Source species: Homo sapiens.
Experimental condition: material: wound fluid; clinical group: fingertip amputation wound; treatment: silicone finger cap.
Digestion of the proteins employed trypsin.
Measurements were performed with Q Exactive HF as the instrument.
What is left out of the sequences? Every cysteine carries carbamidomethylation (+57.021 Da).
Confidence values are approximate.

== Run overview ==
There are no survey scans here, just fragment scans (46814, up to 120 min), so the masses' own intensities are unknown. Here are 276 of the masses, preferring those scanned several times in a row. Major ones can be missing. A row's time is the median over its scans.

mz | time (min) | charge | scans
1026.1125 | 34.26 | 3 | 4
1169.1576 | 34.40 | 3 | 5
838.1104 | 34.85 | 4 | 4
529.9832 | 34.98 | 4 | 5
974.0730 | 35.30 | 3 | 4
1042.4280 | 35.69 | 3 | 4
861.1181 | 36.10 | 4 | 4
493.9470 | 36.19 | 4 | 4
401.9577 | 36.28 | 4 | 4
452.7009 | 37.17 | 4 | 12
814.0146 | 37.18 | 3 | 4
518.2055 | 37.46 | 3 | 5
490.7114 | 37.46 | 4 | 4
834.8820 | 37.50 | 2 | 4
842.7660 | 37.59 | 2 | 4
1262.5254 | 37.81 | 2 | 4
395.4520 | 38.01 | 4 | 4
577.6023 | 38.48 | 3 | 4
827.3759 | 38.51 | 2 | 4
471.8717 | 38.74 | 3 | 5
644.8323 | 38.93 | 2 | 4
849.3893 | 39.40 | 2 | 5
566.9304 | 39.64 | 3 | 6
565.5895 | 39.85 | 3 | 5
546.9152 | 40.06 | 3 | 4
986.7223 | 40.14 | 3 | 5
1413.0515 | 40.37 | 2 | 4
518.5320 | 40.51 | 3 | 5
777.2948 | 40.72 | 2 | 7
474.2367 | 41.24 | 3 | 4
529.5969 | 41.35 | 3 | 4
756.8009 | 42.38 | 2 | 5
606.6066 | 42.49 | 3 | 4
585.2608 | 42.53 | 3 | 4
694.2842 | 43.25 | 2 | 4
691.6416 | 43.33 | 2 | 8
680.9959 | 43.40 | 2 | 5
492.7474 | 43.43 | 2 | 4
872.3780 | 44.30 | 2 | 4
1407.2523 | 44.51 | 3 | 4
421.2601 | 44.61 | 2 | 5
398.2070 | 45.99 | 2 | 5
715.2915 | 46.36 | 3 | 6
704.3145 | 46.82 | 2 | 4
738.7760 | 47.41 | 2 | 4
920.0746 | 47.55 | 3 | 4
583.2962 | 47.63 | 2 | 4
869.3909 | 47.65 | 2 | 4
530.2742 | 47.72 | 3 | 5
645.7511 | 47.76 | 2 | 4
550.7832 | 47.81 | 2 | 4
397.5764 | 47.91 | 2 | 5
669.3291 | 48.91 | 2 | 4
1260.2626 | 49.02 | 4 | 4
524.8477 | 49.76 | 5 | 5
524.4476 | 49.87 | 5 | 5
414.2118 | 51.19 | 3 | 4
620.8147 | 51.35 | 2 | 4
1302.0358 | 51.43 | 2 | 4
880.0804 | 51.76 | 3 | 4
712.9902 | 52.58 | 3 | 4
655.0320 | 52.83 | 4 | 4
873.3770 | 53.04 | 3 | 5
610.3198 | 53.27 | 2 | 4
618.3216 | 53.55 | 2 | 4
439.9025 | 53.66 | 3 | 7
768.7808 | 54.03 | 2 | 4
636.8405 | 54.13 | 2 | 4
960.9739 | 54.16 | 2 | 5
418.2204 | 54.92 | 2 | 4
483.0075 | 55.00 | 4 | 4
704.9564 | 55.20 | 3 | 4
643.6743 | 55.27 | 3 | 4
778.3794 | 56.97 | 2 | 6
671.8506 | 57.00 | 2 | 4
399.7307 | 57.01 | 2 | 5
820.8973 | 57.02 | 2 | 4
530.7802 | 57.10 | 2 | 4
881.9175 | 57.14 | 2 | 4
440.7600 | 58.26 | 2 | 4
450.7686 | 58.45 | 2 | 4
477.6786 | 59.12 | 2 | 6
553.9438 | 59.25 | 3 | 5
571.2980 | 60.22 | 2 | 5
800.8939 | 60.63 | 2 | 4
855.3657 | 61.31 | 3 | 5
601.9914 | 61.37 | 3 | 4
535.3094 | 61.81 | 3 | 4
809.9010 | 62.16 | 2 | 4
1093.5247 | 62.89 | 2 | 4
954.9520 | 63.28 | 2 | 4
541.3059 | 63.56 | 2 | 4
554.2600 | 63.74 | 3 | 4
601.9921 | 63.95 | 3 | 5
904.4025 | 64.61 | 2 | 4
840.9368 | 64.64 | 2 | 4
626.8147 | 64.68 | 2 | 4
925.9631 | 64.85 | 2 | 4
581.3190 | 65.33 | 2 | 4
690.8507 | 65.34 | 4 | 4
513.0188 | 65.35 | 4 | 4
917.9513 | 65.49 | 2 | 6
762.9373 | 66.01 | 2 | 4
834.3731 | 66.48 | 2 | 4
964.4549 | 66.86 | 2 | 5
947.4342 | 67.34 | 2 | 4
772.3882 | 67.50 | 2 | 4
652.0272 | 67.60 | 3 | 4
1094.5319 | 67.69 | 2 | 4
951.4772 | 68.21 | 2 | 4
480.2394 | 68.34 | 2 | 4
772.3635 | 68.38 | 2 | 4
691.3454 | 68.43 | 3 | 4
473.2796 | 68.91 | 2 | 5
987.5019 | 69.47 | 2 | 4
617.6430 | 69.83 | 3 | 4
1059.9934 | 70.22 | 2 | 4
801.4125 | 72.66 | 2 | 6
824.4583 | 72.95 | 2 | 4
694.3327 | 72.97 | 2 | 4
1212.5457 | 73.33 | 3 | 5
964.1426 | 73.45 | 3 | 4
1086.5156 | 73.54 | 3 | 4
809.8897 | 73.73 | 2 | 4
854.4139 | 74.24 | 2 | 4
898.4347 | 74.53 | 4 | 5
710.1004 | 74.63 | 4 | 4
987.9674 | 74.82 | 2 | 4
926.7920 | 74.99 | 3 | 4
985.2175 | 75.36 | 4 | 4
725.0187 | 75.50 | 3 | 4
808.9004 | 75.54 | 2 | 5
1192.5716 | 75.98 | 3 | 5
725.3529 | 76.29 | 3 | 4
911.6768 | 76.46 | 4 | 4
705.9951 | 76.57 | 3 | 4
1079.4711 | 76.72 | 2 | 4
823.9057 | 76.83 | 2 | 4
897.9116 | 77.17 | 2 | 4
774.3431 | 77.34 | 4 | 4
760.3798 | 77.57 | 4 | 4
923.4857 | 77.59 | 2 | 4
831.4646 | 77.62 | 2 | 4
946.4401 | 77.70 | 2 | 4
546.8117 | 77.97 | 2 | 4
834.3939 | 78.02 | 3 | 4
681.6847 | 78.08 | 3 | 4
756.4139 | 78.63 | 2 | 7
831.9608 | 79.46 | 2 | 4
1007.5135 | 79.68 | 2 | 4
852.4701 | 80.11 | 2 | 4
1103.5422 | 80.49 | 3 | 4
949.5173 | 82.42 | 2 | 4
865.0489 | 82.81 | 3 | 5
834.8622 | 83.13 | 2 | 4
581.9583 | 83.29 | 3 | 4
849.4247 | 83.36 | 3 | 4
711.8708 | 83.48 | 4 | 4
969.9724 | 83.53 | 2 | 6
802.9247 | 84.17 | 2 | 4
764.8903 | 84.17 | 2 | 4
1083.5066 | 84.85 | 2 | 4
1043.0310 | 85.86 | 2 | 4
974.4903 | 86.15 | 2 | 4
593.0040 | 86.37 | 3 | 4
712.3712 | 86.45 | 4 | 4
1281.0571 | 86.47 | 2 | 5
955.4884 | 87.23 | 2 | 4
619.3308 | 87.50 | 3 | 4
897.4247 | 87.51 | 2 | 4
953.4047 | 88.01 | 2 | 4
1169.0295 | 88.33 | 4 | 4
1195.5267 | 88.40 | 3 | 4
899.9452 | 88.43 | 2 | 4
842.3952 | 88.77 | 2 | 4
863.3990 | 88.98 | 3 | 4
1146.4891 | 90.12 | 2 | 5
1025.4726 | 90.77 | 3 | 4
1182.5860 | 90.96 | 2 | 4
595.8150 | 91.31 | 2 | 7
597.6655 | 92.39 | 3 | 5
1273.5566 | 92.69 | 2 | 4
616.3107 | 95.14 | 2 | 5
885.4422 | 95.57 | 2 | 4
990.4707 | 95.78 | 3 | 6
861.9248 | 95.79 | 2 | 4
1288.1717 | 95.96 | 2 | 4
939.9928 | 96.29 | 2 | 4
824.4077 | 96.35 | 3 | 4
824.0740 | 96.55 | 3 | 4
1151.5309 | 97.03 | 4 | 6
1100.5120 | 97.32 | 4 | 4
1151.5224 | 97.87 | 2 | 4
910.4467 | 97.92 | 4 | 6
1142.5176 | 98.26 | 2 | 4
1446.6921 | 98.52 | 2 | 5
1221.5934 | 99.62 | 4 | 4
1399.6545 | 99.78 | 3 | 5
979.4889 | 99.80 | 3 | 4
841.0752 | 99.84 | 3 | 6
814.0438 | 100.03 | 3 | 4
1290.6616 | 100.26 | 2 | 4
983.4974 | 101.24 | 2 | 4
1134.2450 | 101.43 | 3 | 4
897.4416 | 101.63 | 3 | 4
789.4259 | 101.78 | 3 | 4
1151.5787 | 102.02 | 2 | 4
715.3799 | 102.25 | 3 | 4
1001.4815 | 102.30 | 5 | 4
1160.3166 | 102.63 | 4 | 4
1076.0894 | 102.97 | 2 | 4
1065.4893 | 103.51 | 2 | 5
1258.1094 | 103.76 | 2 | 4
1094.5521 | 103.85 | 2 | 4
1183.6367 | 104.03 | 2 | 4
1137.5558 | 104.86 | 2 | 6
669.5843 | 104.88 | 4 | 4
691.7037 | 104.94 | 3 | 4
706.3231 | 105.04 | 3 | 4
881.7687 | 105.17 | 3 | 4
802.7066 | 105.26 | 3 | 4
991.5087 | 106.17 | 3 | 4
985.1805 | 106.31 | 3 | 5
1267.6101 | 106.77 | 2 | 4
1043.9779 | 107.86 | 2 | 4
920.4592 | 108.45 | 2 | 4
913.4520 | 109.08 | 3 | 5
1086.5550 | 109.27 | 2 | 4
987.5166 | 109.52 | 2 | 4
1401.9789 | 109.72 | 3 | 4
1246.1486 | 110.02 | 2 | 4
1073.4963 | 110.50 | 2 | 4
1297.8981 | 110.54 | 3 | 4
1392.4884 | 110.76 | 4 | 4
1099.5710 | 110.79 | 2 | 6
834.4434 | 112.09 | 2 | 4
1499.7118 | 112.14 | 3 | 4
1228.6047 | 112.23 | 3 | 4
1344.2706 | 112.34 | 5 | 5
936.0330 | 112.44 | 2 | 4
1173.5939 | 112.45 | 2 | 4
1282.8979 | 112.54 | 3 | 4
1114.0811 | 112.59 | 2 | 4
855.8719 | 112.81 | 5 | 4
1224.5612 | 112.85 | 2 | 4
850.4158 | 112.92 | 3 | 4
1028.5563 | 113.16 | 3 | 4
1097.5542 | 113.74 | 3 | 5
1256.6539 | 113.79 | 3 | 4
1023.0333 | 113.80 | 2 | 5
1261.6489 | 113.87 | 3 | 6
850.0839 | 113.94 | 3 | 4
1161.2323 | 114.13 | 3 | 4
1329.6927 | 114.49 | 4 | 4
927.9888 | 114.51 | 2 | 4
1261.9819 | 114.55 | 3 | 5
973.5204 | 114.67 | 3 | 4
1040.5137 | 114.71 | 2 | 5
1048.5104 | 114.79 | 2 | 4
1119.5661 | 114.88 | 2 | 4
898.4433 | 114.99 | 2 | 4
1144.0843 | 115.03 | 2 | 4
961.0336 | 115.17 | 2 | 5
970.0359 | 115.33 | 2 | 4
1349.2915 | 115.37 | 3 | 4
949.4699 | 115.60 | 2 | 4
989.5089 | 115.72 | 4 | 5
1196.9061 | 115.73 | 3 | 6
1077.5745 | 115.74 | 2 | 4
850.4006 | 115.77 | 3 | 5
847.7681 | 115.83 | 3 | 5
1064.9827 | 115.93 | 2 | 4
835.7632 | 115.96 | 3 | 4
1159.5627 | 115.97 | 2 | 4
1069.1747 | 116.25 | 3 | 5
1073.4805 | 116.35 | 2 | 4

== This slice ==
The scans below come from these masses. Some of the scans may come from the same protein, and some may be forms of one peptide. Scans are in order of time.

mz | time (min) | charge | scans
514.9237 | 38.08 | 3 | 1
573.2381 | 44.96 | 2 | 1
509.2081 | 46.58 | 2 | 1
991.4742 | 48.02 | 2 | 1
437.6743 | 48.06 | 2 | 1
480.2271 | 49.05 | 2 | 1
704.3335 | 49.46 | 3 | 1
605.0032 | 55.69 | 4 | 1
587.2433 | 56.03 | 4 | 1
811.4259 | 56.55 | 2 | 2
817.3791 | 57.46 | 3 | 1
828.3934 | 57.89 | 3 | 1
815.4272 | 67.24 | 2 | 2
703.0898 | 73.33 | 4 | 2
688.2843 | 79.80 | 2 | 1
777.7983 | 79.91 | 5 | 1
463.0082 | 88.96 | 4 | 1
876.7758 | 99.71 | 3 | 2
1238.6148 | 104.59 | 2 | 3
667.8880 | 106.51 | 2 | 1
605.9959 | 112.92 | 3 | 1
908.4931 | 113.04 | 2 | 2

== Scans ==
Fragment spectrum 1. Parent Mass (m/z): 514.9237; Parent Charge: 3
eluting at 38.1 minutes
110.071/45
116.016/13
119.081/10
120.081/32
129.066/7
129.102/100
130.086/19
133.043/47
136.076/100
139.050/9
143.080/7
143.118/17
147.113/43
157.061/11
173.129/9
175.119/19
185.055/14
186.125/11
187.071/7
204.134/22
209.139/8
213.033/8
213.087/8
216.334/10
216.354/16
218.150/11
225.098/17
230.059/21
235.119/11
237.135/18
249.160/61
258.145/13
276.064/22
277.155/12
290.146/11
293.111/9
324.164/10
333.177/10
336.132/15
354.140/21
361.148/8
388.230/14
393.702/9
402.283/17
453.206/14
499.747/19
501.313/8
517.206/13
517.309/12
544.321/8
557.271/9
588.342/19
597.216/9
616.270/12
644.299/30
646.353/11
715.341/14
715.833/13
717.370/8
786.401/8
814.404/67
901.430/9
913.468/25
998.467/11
Interpreted peaks: 147.113: y(1), 204.134: y(2), 333.177: y(3), 557.271: y(5), 644.299: y(6), 814.404: y(8), 913.468: y(9), 715.341: y(13)++, 277.155: b(2), 129.102: y(1)-H2O, 130.086: y(1)-NH3, 186.125: y(2)-H2O, 453.206: y(4)-NH3, 249.160: a(2), 258.145: internal-GIS, 324.164: internal-SHV, 336.132: internal-ESH-H2O, 354.140: internal-ESH, 517.206: internal-YESH, 110.071: Imm-H, 136.076: Imm-Y
Suggested sequence: IYESHVGISSHEGK (0.99)

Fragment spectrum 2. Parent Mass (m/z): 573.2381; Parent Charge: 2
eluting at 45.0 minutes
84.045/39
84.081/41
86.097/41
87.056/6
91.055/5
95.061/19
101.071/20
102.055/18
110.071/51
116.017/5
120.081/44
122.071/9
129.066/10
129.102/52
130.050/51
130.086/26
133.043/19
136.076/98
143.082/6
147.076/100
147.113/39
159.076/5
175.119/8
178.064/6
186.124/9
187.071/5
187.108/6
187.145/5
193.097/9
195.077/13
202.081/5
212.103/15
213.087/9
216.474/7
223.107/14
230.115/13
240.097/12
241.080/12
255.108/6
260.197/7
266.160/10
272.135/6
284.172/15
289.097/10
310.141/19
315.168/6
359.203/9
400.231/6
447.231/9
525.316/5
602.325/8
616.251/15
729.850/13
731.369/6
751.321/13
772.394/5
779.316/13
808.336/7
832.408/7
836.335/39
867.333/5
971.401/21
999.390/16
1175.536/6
Interpreted peaks: 147.076: y(1), 310.141: y(2), 272.135: b(2), 616.251: b(5), 779.316: b(6), 836.335: b(7), 999.390: b(8), 129.066: y(1)-H2O, 130.050: y(1)-NH3, 255.108: b(2)-NH3, 751.321: a(6), 808.336: a(7), 971.401: a(8), 84.045: Imm-Q-NH3, 101.071: Imm-Q, 133.043: Imm-C(cam), 136.076: Imm-Y
Suggested sequence: DRSPCYGYQ (0.98)

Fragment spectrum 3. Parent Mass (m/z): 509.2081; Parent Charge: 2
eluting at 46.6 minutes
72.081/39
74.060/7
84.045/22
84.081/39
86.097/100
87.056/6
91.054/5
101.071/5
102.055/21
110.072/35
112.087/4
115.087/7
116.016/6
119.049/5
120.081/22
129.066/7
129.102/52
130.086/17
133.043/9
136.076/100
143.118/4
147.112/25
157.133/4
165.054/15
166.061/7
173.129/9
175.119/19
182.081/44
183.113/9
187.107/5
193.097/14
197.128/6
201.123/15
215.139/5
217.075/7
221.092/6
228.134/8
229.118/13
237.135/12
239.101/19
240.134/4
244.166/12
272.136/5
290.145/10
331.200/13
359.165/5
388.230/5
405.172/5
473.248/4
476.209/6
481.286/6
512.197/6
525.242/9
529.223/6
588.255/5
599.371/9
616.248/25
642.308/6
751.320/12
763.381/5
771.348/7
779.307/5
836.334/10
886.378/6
Compared with scan 2, this peptide measures about 128.06 Da lighter. The peaks in common include that scan's b(2), b(5), b(6) and b(7). Shifted by that mass: scan 2's y(2) to 182.081 (y(1) here).
Interpreted peaks: 182.081: y(1), 239.101: y(2), 272.136: b(2), 359.165: b(3), 616.248: b(5), 779.307: b(6), 836.334: b(7), 221.092: y(2)-H2O, 588.255: a(5), 751.320: a(6), 112.087: Imm-R-NH3, 133.043: Imm-C(cam), 136.076: Imm-Y
Suggested sequence: DRSPCYGY (0.98)

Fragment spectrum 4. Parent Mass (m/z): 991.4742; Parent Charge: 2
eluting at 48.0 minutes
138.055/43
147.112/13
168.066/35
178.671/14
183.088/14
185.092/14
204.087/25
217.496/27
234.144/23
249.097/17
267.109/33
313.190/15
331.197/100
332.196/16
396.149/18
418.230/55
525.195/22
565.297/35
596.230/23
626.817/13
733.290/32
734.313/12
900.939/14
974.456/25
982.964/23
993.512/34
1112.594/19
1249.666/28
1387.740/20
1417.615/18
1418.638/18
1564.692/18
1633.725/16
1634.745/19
Interpreted peaks: 147.112: y(1), 234.144: y(2), 331.197: y(3), 418.230: y(4), 565.297: y(5), 1112.594: y(10), 1249.666: y(11), 267.109: b(2), 396.149: b(3), 525.195: b(4), 596.230: b(5), 733.290: b(6), 1564.692: b(13), 313.190: y(3)-H2O, 249.097: b(2)-H2O, 1633.725: b(14)-H2O, 982.964: parent-NH3++, 185.092: internal-SP
Suggested sequence: EHEEAHHTAYLVFSPSK (0.99)

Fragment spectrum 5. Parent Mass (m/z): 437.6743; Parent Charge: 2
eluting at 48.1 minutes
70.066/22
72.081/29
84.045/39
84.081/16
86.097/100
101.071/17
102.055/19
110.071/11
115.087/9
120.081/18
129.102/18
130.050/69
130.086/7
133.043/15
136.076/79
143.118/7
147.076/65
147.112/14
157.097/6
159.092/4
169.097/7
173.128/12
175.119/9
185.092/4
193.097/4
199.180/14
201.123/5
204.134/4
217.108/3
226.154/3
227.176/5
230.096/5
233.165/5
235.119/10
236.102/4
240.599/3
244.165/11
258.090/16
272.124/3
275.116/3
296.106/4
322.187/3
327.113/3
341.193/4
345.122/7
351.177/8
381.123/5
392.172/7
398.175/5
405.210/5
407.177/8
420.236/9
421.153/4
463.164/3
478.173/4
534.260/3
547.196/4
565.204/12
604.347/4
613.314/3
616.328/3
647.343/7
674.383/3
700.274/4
Compared with scan 2, the neutral mass is about 271.13 Da lighter. The peaks in common include that scan's y(1). Moved by the same mass: scan 2's b(5) to 345.122 (b(3) here), b(7) to 565.204 (b(5) here).
Interpreted peaks: 147.076: y(1), 185.092: b(2), 345.122: b(3), 565.204: b(5), 130.050: y(1)-NH3, 327.113: b(3)-H2O, 547.196: b(5)-H2O, 157.097: a(2), 381.123: internal-CYG, 421.153: internal-PCY, 478.173: internal-PCYG, 70.066: Imm-P, 84.045: Imm-Q-NH3, 101.071: Imm-Q, 133.043: Imm-C(cam), 136.076: Imm-Y
Suggested sequence: SPCYGYQ (0.85)

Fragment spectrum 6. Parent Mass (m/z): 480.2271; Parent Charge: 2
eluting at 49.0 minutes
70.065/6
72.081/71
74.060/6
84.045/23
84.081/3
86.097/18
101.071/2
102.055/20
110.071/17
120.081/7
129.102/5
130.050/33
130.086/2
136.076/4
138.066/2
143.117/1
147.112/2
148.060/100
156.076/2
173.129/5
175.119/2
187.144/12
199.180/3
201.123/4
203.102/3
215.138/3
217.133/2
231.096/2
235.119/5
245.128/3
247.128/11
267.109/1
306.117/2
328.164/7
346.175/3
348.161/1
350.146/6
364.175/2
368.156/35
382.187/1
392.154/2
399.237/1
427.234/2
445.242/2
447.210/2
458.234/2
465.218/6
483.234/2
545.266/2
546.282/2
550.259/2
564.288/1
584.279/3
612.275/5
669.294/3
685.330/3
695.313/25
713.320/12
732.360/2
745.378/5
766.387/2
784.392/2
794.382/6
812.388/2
Interpreted peaks: 148.060: y(1), 247.128: y(2), 231.096: b(2), 368.156: b(3), 612.275: b(5), 713.320: b(6), 812.388: b(7), 130.050: y(1)-H2O, 350.146: b(3)-H2O, 695.313: b(6)-H2O, 348.161: b(6)-H2O++, 794.382: b(7)-H2O, 74.060: a(1), 203.102: a(2), 584.279: a(5), 685.330: a(6), 784.392: a(7), 173.129: internal-TV-CO, 201.123: internal-TV, 217.133: internal-PF-CO, 235.119: internal-HP, 245.128: internal-PF, 267.109: internal-EH, 328.164: internal-PFT-H2O, 346.175: internal-PFT, 382.187: internal-HPF, 445.242: internal-PFTV, 483.234: internal-HPFT, 70.065: Imm-P, 72.081: Imm-V, 84.045: Imm-E-H2O, 102.055: Imm-E, 110.071: Imm-H, 120.081: Imm-F
Suggested sequence: TEHPFTVE (0.99)

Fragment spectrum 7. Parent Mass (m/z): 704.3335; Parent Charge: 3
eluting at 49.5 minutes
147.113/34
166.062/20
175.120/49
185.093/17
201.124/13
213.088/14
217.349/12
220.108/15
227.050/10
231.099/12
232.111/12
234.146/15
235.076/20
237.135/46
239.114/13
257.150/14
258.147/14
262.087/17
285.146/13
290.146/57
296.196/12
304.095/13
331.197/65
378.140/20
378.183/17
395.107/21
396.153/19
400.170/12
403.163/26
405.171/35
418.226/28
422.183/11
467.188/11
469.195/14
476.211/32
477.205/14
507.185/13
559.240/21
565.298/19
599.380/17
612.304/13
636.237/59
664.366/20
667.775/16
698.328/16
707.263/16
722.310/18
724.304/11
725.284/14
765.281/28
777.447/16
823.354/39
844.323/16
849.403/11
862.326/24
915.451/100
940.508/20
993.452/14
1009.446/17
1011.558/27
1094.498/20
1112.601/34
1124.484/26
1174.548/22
Relative to scan 4, the neutral mass is about 129.04 Da heavier. Shared peaks include that scan's y(1), y(2), y(3), y(4), y(5) and y(10). Shifted by that mass: that scan's b(2) to 396.153 (b(3) here), b(5) to 725.284 (b(6) here), b(6) to 862.326 (b(7) here).
Interpreted peaks: 147.113: y(1), 234.146: y(2), 331.197: y(3), 418.226: y(4), 565.298: y(5), 664.366: y(6), 777.447: y(7), 940.508: y(8), 1011.558: y(9), 1112.601: y(10), 396.153: b(3), 725.284: b(6), 862.326: b(7), 667.775: b(11)++, 724.304: b(12)++, 849.403: y(15)-H2O++, 378.140: b(3)-H2O, 507.185: b(4)-H2O, 636.237: b(5)-H2O, 707.263: b(6)-H2O, 844.323: b(7)-H2O, 231.099: a(2), 698.328: parent-H2O+++, 467.188: internal-HEEA
Suggested sequence: EEHEEAHHTAYLVFSPSK (0.99)

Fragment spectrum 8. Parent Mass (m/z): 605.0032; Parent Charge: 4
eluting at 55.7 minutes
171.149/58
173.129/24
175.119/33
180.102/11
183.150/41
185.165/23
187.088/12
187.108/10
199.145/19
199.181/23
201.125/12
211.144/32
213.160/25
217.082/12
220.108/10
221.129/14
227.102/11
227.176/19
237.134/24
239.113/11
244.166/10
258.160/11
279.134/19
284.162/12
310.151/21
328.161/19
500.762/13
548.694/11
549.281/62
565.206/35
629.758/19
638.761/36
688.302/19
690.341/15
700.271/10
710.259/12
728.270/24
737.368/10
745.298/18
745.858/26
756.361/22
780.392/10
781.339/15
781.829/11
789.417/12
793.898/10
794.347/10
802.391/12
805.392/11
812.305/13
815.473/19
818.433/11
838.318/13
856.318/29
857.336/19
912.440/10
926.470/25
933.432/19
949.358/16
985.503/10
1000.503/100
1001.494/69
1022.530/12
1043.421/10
Interpreted peaks: 328.161: y(3), 794.347: y(7), 638.761: y(11)++, 688.302: y(12)++, 781.339: y(13)++, 565.206: b(5), 728.270: b(6), 856.318: b(7), 310.151: y(3)-H2O, 629.758: y(11)-H2O++, 710.259: b(6)-H2O, 838.318: b(7)-H2O, 700.271: a(6)
Suggested sequence: SPCYGYQWVSEEHEEAHHTA (0.90)

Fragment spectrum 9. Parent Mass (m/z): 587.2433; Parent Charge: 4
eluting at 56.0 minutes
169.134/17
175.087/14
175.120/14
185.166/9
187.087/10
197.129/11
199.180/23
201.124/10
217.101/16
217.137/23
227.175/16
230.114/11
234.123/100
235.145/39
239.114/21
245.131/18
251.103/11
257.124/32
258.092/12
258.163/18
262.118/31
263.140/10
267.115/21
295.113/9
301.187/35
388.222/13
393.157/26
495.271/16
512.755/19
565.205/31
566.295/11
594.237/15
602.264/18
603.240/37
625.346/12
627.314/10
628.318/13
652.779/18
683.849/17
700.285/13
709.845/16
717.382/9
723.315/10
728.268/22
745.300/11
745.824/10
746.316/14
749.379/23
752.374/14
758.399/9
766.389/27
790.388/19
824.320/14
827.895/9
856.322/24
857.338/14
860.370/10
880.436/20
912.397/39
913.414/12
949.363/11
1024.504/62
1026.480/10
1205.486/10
Compared with scan 8, this peptide measures about 71.04 Da lighter. Shared peaks include that scan's b(5), b(6) and b(7). Moved by the same mass, divided by the ion's charge: scan 8's y(3) to 257.124 (y(2) here), y(7) to 723.315 (y(6) here), y(11)++ to 603.240 (y(10)++ here), y(12)++ to 652.779 (y(11)++ here), y(13)++ to 745.824 (y(12)++ here).
Interpreted peaks: 257.124: y(2), 723.315: y(6), 860.370: y(7), 1205.486: y(10), 603.240: y(10)++, 652.779: y(11)++, 745.824: y(12)++, 565.205: b(5), 728.268: b(6), 856.322: b(7), 239.114: y(2)-H2O, 594.237: y(10)-H2O++
Suggested sequence: SPCYGYQWVSEEHEEAHHT (0.90)

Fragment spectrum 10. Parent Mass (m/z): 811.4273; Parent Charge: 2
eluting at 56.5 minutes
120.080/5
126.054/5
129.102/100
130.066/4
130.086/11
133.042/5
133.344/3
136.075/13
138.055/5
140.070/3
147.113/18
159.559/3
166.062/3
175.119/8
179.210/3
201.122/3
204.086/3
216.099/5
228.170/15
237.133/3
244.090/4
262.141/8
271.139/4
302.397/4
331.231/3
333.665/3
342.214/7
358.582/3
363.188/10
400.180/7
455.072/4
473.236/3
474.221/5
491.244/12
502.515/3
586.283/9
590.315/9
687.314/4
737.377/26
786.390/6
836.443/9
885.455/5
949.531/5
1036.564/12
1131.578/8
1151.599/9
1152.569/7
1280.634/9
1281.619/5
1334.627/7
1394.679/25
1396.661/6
Interpreted peaks: 147.113: y(1), 262.141: y(2), 363.188: y(3), 491.244: y(4), 590.315: y(5), 737.377: y(6), 836.443: y(7), 949.531: y(8), 1036.564: y(9), 1151.599: y(10), 1280.634: y(11), 1394.679: y(12), 228.170: b(2), 342.214: b(3), 586.283: b(5), 786.390: b(7), 885.455: b(8), 129.102: y(1)-H2O, 130.086: y(1)-NH3, 473.236: y(4)-H2O, 474.221: y(4)-NH3, 201.122: internal-SL, 120.080: Imm-F
Suggested sequence: VKNEDSLVFVQTDK (0.99)

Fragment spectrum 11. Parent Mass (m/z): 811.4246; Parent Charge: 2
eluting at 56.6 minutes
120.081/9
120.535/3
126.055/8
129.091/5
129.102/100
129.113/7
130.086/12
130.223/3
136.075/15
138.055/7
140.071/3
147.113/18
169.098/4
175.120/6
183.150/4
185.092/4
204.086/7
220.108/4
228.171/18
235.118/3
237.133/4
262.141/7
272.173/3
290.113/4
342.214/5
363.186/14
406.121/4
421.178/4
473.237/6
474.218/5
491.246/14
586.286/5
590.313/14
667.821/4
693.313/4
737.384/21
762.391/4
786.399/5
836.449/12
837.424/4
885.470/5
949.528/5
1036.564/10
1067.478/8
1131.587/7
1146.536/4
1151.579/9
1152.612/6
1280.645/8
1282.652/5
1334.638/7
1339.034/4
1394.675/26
Same precursor as scan 10 and at about the same time. Shared peaks include scan 10's y(5), y(6), y(7), y(8), y(9), y(10), y(11) and y(12).
Interpreted peaks: 147.113: y(1), 262.141: y(2), 363.186: y(3), 491.246: y(4), 590.313: y(5), 737.384: y(6), 836.449: y(7), 949.528: y(8), 1036.564: y(9), 1151.579: y(10), 1280.645: y(11), 1394.675: y(12), 228.171: b(2), 342.214: b(3), 586.286: b(5), 786.399: b(7), 885.470: b(8), 1131.587: b(10), 129.102: y(1)-H2O, 130.086: y(1)-NH3, 473.237: y(4)-H2O, 474.218: y(4)-NH3, 120.081: Imm-F
Suggested sequence: VKNEDSLVFVQTDK (0.99)

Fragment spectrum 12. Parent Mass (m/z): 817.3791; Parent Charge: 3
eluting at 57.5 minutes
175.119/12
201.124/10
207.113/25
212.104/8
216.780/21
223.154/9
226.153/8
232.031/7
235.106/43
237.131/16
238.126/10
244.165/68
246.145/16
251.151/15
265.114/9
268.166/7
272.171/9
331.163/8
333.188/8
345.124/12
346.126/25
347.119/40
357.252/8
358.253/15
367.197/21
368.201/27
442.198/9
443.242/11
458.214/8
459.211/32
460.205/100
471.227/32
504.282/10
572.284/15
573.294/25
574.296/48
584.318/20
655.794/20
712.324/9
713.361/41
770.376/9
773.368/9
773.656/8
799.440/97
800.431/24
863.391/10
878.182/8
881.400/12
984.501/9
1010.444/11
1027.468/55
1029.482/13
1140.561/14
Interpreted peaks: 246.145: y(2), 770.376: y(7), 1027.468: y(9), 1140.561: y(10), 235.106: b(2), 471.227: b(4), 584.318: b(5), 713.361: b(6), 655.794: b(11)++, 712.324: b(12)++, 1010.444: y(9)-NH3, 207.113: a(2), 443.242: a(4), 331.163: internal-TQT
Suggested sequence: SFVHLEPM[Oxidation]SHELPCGHTQTVQ (0.75); or SFVHLEPMSH[Oxidation]ELPCGHTQTVQ (0.05)

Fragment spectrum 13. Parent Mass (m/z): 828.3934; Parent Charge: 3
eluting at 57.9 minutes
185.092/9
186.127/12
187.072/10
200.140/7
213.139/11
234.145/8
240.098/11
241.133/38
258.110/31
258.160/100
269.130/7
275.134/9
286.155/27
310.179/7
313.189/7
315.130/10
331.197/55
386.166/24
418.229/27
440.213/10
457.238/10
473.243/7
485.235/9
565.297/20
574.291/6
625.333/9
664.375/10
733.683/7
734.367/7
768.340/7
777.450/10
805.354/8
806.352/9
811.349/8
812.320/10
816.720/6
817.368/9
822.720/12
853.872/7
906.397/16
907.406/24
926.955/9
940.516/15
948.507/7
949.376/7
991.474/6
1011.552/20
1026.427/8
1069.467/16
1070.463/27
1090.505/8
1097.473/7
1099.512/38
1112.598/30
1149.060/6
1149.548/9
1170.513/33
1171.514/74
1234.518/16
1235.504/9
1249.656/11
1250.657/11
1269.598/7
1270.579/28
Compared with scan 7, this peptide measures about 372.18 Da heavier. Shared peaks include that scan's y(2), y(3), y(4), y(5), y(7), y(8), y(9) and y(10). Moved by the same mass, divided by the ion's charge: that scan's b(3) to 768.340 (b(6) here), b(7) to 1234.518 (b(10) here), b(11)++ to 853.872 (b(14)++ here).
Interpreted peaks: 234.145: y(2), 331.197: y(3), 418.229: y(4), 565.297: y(5), 777.450: y(7), 940.516: y(8), 1011.552: y(9), 1112.598: y(10), 1249.656: y(11), 625.333: y(11)++, 926.955: y(16)++, 991.474: y(17)++, 1099.512: y(19)++, 286.155: b(2), 768.340: b(6), 1026.427: b(8), 1234.518: b(10), 853.872: b(14)++, 313.189: y(3)-H2O, 1090.505: y(19)-H2O++, 258.160: a(2), 822.720: parent-NH3+++, 185.092: internal-SP, 1250.657: y(11) isotope
Suggested sequence: WVSEEHEEAHHTAYLVFSPSK (0.99)

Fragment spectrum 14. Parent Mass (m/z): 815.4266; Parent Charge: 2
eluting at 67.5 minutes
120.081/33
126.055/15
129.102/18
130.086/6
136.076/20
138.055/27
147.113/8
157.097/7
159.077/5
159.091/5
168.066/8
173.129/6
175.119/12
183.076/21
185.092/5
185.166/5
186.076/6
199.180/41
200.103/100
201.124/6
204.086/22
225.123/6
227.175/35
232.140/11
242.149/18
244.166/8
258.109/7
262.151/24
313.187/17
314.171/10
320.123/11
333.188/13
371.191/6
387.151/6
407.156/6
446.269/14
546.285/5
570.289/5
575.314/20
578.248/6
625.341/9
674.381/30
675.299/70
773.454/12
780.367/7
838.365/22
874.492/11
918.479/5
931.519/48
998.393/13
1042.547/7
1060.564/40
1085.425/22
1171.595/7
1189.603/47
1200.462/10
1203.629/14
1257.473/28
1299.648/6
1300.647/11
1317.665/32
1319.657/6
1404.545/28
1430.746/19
Interpreted peaks: 175.119: y(1), 232.140: y(2), 333.188: y(3), 446.269: y(4), 575.314: y(5), 674.381: y(6), 773.454: y(7), 874.492: y(8), 931.519: y(9), 1060.564: y(10), 1189.603: y(11), 1317.665: y(12), 1430.746: y(13), 200.103: b(2), 313.187: b(3), 570.289: b(5), 1042.547: y(10)-H2O, 1171.595: y(11)-H2O, 1299.648: y(12)-H2O, 1300.647: y(12)-NH3, 183.076: b(2)-NH3, 159.077: internal-GT, 173.129: internal-TV-CO, 201.124: internal-TV, 242.149: internal-QI, 258.109: internal-QE, 371.191: internal-IQE, 387.151: internal-QEE
Suggested sequence: AQIQEEGTVVELTGR (0.99)

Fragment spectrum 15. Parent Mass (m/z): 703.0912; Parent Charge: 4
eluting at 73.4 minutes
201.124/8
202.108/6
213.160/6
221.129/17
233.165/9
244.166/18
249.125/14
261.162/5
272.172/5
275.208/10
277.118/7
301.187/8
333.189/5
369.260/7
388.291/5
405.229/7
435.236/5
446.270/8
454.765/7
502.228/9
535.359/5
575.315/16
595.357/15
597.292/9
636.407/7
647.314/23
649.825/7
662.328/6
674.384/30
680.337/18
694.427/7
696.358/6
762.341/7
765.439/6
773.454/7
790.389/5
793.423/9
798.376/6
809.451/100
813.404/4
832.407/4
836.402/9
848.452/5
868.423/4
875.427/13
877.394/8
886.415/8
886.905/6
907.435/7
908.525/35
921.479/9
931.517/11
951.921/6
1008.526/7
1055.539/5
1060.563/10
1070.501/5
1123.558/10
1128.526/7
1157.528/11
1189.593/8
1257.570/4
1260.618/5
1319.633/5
Interpreted peaks: 333.189: y(3), 446.270: y(4), 575.315: y(5), 674.384: y(6), 773.454: y(7), 931.517: y(9), 1060.563: y(10), 1189.593: y(11)
Suggested sequence: EYEM[Oxidation]KLHTEAQ[Deamidated]IQEEGTVVELTGR with an M+2 precursor (0.40); or EYEM[Oxidation]KLHTEAQIQ[Deamidated]EEGTVVELTGR with an M+2 precursor (0.35); or EYEM[Oxidation]KLHTEAQIQEEGTVVELTGR with an M+3 precursor (0.15)

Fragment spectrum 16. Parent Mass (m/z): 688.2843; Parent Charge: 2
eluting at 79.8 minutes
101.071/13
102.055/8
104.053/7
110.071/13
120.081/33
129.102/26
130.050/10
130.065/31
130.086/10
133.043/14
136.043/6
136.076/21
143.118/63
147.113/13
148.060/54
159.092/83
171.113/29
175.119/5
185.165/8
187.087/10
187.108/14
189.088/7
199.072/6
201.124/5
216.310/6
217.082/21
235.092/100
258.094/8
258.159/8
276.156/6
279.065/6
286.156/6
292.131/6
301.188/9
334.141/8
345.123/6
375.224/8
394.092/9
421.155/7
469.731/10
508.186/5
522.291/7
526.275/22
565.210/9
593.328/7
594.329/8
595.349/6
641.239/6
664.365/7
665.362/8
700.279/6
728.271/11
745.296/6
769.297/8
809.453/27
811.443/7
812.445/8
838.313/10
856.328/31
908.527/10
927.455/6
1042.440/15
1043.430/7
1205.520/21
Relative to scan 9, this peptide measures about 970.39 Da lighter. The peaks in common include that scan's b(5), b(6) and b(7). Moved by the same mass: that scan's y(10) to 235.092 (y(2) here).
Interpreted peaks: 148.060: y(1), 235.092: y(2), 345.123: b(3), 508.186: b(4), 565.210: b(5), 728.271: b(6), 856.328: b(7), 130.050: y(1)-H2O, 217.082: y(2)-H2O, 838.313: b(7)-H2O, 700.279: a(6), 421.155: internal-PCY, 641.239: internal-PCYGY, 769.297: internal-PCYGYQ, 101.071: Imm-Q, 102.055: Imm-E, 133.043: Imm-C(cam), 136.076: Imm-Y, 159.092: Imm-W
Suggested sequence: SPCYGYQWVSE (0.99)

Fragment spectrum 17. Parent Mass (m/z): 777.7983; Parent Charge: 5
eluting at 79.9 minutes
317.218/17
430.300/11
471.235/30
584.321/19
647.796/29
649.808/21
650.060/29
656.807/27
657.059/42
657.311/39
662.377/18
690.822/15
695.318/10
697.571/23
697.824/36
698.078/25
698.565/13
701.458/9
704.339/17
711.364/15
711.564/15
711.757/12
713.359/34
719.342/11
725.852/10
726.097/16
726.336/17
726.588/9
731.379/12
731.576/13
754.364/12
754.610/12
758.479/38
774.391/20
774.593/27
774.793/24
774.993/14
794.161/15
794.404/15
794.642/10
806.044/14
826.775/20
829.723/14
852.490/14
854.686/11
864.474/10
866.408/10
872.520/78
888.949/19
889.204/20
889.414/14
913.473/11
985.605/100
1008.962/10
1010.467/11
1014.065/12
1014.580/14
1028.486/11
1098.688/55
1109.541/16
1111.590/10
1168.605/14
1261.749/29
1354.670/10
Interpreted peaks: 317.218: y(3), 430.300: y(4), 701.458: y(7), 758.479: y(8), 872.520: y(9), 985.605: y(10), 1098.688: y(11), 1261.749: y(12), 1014.065: y(19)++, 826.775: y(23)+++, 864.474: y(24)+++, 471.235: b(4), 584.321: b(5), 713.359: b(6), 1028.486: b(9), 647.796: b(11)++, 704.339: b(12)++, 806.044: b(21)+++, 829.723: b(22)+++, 1010.467: b(9)-H2O, 774.391: parent-NH3^5, 695.318: internal-PMSHEL, 774.593: parent-NH3^5 isotope, 774.793: parent-NH3^5 2nd isotope, 774.993: parent-NH3^5 3rd isotope
Suggested sequence: SFVHLEPMSHELPCGHTQTVQAHYILNGGTLLGLK (0.99)

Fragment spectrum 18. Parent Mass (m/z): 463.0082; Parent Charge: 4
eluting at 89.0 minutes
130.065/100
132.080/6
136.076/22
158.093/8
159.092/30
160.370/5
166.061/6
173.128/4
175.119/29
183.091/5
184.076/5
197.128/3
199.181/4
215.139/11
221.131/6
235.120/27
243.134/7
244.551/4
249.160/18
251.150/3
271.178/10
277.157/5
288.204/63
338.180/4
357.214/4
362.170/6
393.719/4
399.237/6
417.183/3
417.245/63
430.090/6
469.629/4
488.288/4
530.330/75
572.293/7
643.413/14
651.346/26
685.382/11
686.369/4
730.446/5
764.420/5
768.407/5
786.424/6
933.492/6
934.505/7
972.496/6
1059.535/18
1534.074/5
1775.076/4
Interpreted peaks: 175.119: y(1), 288.204: y(2), 417.245: y(3), 530.330: y(4), 643.413: y(5), 730.446: y(6), 235.120: b(2), 572.293: b(5), 685.382: b(6), 786.424: b(7), 393.719: b(7)++, 933.492: b(8), 158.093: y(1)-NH3, 271.178: y(2)-NH3, 399.237: y(3)-H2O, 357.214: y(6)-NH3++, 768.407: b(7)-H2O, 651.346: b(11)-H2O++, 197.128: internal-LT-H2O, 215.139: internal-LT, 243.134: internal-LE, 251.150: internal-HL, 338.180: internal-HLS, 159.092: Imm-W
Suggested sequence: PHLSHLTFWSLLELR (0.99)

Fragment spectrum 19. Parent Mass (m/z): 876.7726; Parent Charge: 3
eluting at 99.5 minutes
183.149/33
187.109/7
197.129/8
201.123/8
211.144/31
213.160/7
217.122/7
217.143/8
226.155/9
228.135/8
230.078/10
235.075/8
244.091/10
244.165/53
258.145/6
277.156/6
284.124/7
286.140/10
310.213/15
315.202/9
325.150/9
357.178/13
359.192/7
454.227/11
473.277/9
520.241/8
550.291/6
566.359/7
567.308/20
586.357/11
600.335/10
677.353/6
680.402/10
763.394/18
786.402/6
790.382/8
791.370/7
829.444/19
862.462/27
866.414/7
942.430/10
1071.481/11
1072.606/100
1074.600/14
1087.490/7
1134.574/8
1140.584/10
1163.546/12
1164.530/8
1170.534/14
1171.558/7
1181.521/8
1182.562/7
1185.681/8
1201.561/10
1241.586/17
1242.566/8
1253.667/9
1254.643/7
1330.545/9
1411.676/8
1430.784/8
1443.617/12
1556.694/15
Interpreted peaks: 244.165: y(2), 359.192: y(3), 600.335: y(5), 763.394: y(6), 862.462: y(7), 1072.606: y(9), 1185.681: y(10), 235.075: b(2), 1330.545: b(11), 1443.617: b(12), 1556.694: b(13), 1241.586: b(21)++, 226.155: y(2)-H2O, 310.213: internal-PLV, 357.178: internal-LNE, 454.227: internal-PLNE, 473.277: internal-PLVY, 520.241: internal-YIQD, 567.308: internal-PLNEL, 586.357: internal-PLVYI
Suggested sequence: SM[Oxidation]DENFHPLNELIPLVYIQDPK (0.90)

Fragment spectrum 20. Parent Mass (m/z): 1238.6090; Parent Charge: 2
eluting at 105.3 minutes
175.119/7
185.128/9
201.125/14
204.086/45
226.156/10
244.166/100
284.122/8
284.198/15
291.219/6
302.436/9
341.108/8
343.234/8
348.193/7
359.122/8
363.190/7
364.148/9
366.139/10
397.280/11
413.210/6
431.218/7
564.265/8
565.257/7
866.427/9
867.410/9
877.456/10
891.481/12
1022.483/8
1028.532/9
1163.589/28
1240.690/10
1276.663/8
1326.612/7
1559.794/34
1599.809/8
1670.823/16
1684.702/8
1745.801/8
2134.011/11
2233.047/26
Interpreted peaks: 244.166: y(2), 343.234: y(3), 891.481: y(8), 1028.532: y(9), 1240.690: y(11), 1599.809: y(14), 1670.823: y(15), 201.125: b(2), 348.193: b(3), 564.265: b(5), 1745.801: b(15), 2134.011: b(19), 2233.047: b(20), 226.156: y(2)-H2O
Suggested sequence: SLFTDLEAEN[Deamidated]DVLHCVAFAVPK (0.90)

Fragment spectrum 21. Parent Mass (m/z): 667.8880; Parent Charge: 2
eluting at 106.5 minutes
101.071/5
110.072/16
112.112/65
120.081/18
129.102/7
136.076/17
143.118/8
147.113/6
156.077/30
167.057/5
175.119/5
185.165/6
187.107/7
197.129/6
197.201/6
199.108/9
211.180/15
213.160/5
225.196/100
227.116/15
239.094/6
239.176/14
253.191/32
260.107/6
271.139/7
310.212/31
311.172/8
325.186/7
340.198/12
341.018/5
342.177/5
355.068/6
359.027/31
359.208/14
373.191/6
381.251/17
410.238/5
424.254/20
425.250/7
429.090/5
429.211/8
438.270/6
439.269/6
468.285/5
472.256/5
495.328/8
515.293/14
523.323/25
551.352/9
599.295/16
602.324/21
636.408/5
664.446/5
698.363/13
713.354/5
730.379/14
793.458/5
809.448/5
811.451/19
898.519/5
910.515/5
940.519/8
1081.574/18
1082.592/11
Interpreted peaks: none made
Suggested sequence: unassigned

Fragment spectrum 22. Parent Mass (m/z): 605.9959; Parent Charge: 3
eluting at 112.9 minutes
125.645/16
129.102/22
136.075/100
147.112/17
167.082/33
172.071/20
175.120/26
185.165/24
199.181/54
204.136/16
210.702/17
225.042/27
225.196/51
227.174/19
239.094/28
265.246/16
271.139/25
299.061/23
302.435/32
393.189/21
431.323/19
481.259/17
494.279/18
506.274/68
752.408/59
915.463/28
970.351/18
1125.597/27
Interpreted peaks: 175.120: y(1), 393.189: y(3), 506.274: y(4), 752.408: y(6), 915.463: y(7), 1125.597: y(9), 227.174: b(2), 199.181: a(2), 136.075: Imm-Y
Suggested sequence: IITTDFPLYFVIMSR (0.99)

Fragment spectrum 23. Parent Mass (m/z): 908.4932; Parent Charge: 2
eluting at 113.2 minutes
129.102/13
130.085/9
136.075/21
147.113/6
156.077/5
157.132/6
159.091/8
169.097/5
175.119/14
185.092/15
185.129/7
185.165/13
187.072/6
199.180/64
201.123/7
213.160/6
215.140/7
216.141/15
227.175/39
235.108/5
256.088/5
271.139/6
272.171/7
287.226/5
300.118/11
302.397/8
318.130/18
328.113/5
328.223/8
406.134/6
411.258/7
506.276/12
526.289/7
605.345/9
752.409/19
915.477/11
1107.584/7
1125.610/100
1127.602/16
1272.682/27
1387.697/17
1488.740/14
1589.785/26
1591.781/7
Same neutral mass as scan 22, in a different charge state and at about the same time. The peaks in common include scan 22's b(2), y(1), y(4), y(6), y(7) and y(9).
Interpreted peaks: 175.119: y(1), 506.276: y(4), 605.345: y(5), 752.409: y(6), 915.477: y(7), 1125.610: y(9), 1272.682: y(10), 1387.697: y(11), 1488.740: y(12), 1589.785: y(13), 227.175: b(2), 328.223: b(3), 411.258: b(4)-H2O, 526.289: b(5)-H2O, 199.180: a(2), 185.165: internal-VI-CO, 213.160: internal-VI, 215.140: internal-IT, 300.118: internal-TTD-H2O, 318.130: internal-TTD, 136.075: Imm-Y
Suggested sequence: IITTDFPLYFVIMSR (0.99)

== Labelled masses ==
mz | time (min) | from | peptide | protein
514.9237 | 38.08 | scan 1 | IYESHVGISSHEGK | GBE1
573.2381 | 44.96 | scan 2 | DRSPCYGYQ | A2M
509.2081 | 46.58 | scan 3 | DRSPCYGY | A2M
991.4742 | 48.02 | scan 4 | EHEEAHHTAYLVFSPSK | A2M
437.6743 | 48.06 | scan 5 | SPCYGYQ | A2M
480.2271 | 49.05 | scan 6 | TEHPFTVE | A2M
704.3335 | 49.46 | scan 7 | EEHEEAHHTAYLVFSPSK | A2M
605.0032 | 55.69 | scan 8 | SPCYGYQWVSEEHEEAHHTA | A2M
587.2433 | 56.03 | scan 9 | SPCYGYQWVSEEHEEAHHT | A2M
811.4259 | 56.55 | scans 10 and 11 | VKNEDSLVFVQTDK | A2M
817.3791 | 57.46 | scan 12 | SFVHLEPM[Oxidation]SHELPCGHTQTVQ (site uncertain) | A2M
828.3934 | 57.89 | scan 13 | WVSEEHEEAHHTAYLVFSPSK | A2M
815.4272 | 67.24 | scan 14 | AQIQEEGTVVELTGR | A2M
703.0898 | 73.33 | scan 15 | EYEM[Oxidation]KLHTEAQ[Deamidated]IQEEGTVVELTGR with an M+2 precursor (uncertain) | A2M
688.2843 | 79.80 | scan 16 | SPCYGYQWVSE | A2M
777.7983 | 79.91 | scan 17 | SFVHLEPMSHELPCGHTQTVQAHYILNGGTLLGLK | A2M
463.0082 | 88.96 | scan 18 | PHLSHLTFWSLLELR | SLC4A1
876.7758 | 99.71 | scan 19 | SM[Oxidation]DENFHPLNELIPLVYIQDPK | A2M
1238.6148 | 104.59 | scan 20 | SLFTDLEAEN[Deamidated]DVLHCVAFAVPK | A2M
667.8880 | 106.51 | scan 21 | unlabelled | -
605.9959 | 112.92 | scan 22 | IITTDFPLYFVIMSR | ANK1
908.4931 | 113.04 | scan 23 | IITTDFPLYFVIMSR | ANK1

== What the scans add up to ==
- Scans 2, 3, 4, 5, 6, 7, 8, 9, 10, 11, 12, 13, 14, 15, 16, 17, 19 and 20: 17 peptides of Alpha-2-macroglobulin (A2M, P01023). These scans cover residues 72-93, 122-135, 150-171, 215-222, 315-338 and 427-491 of its 1474 residues.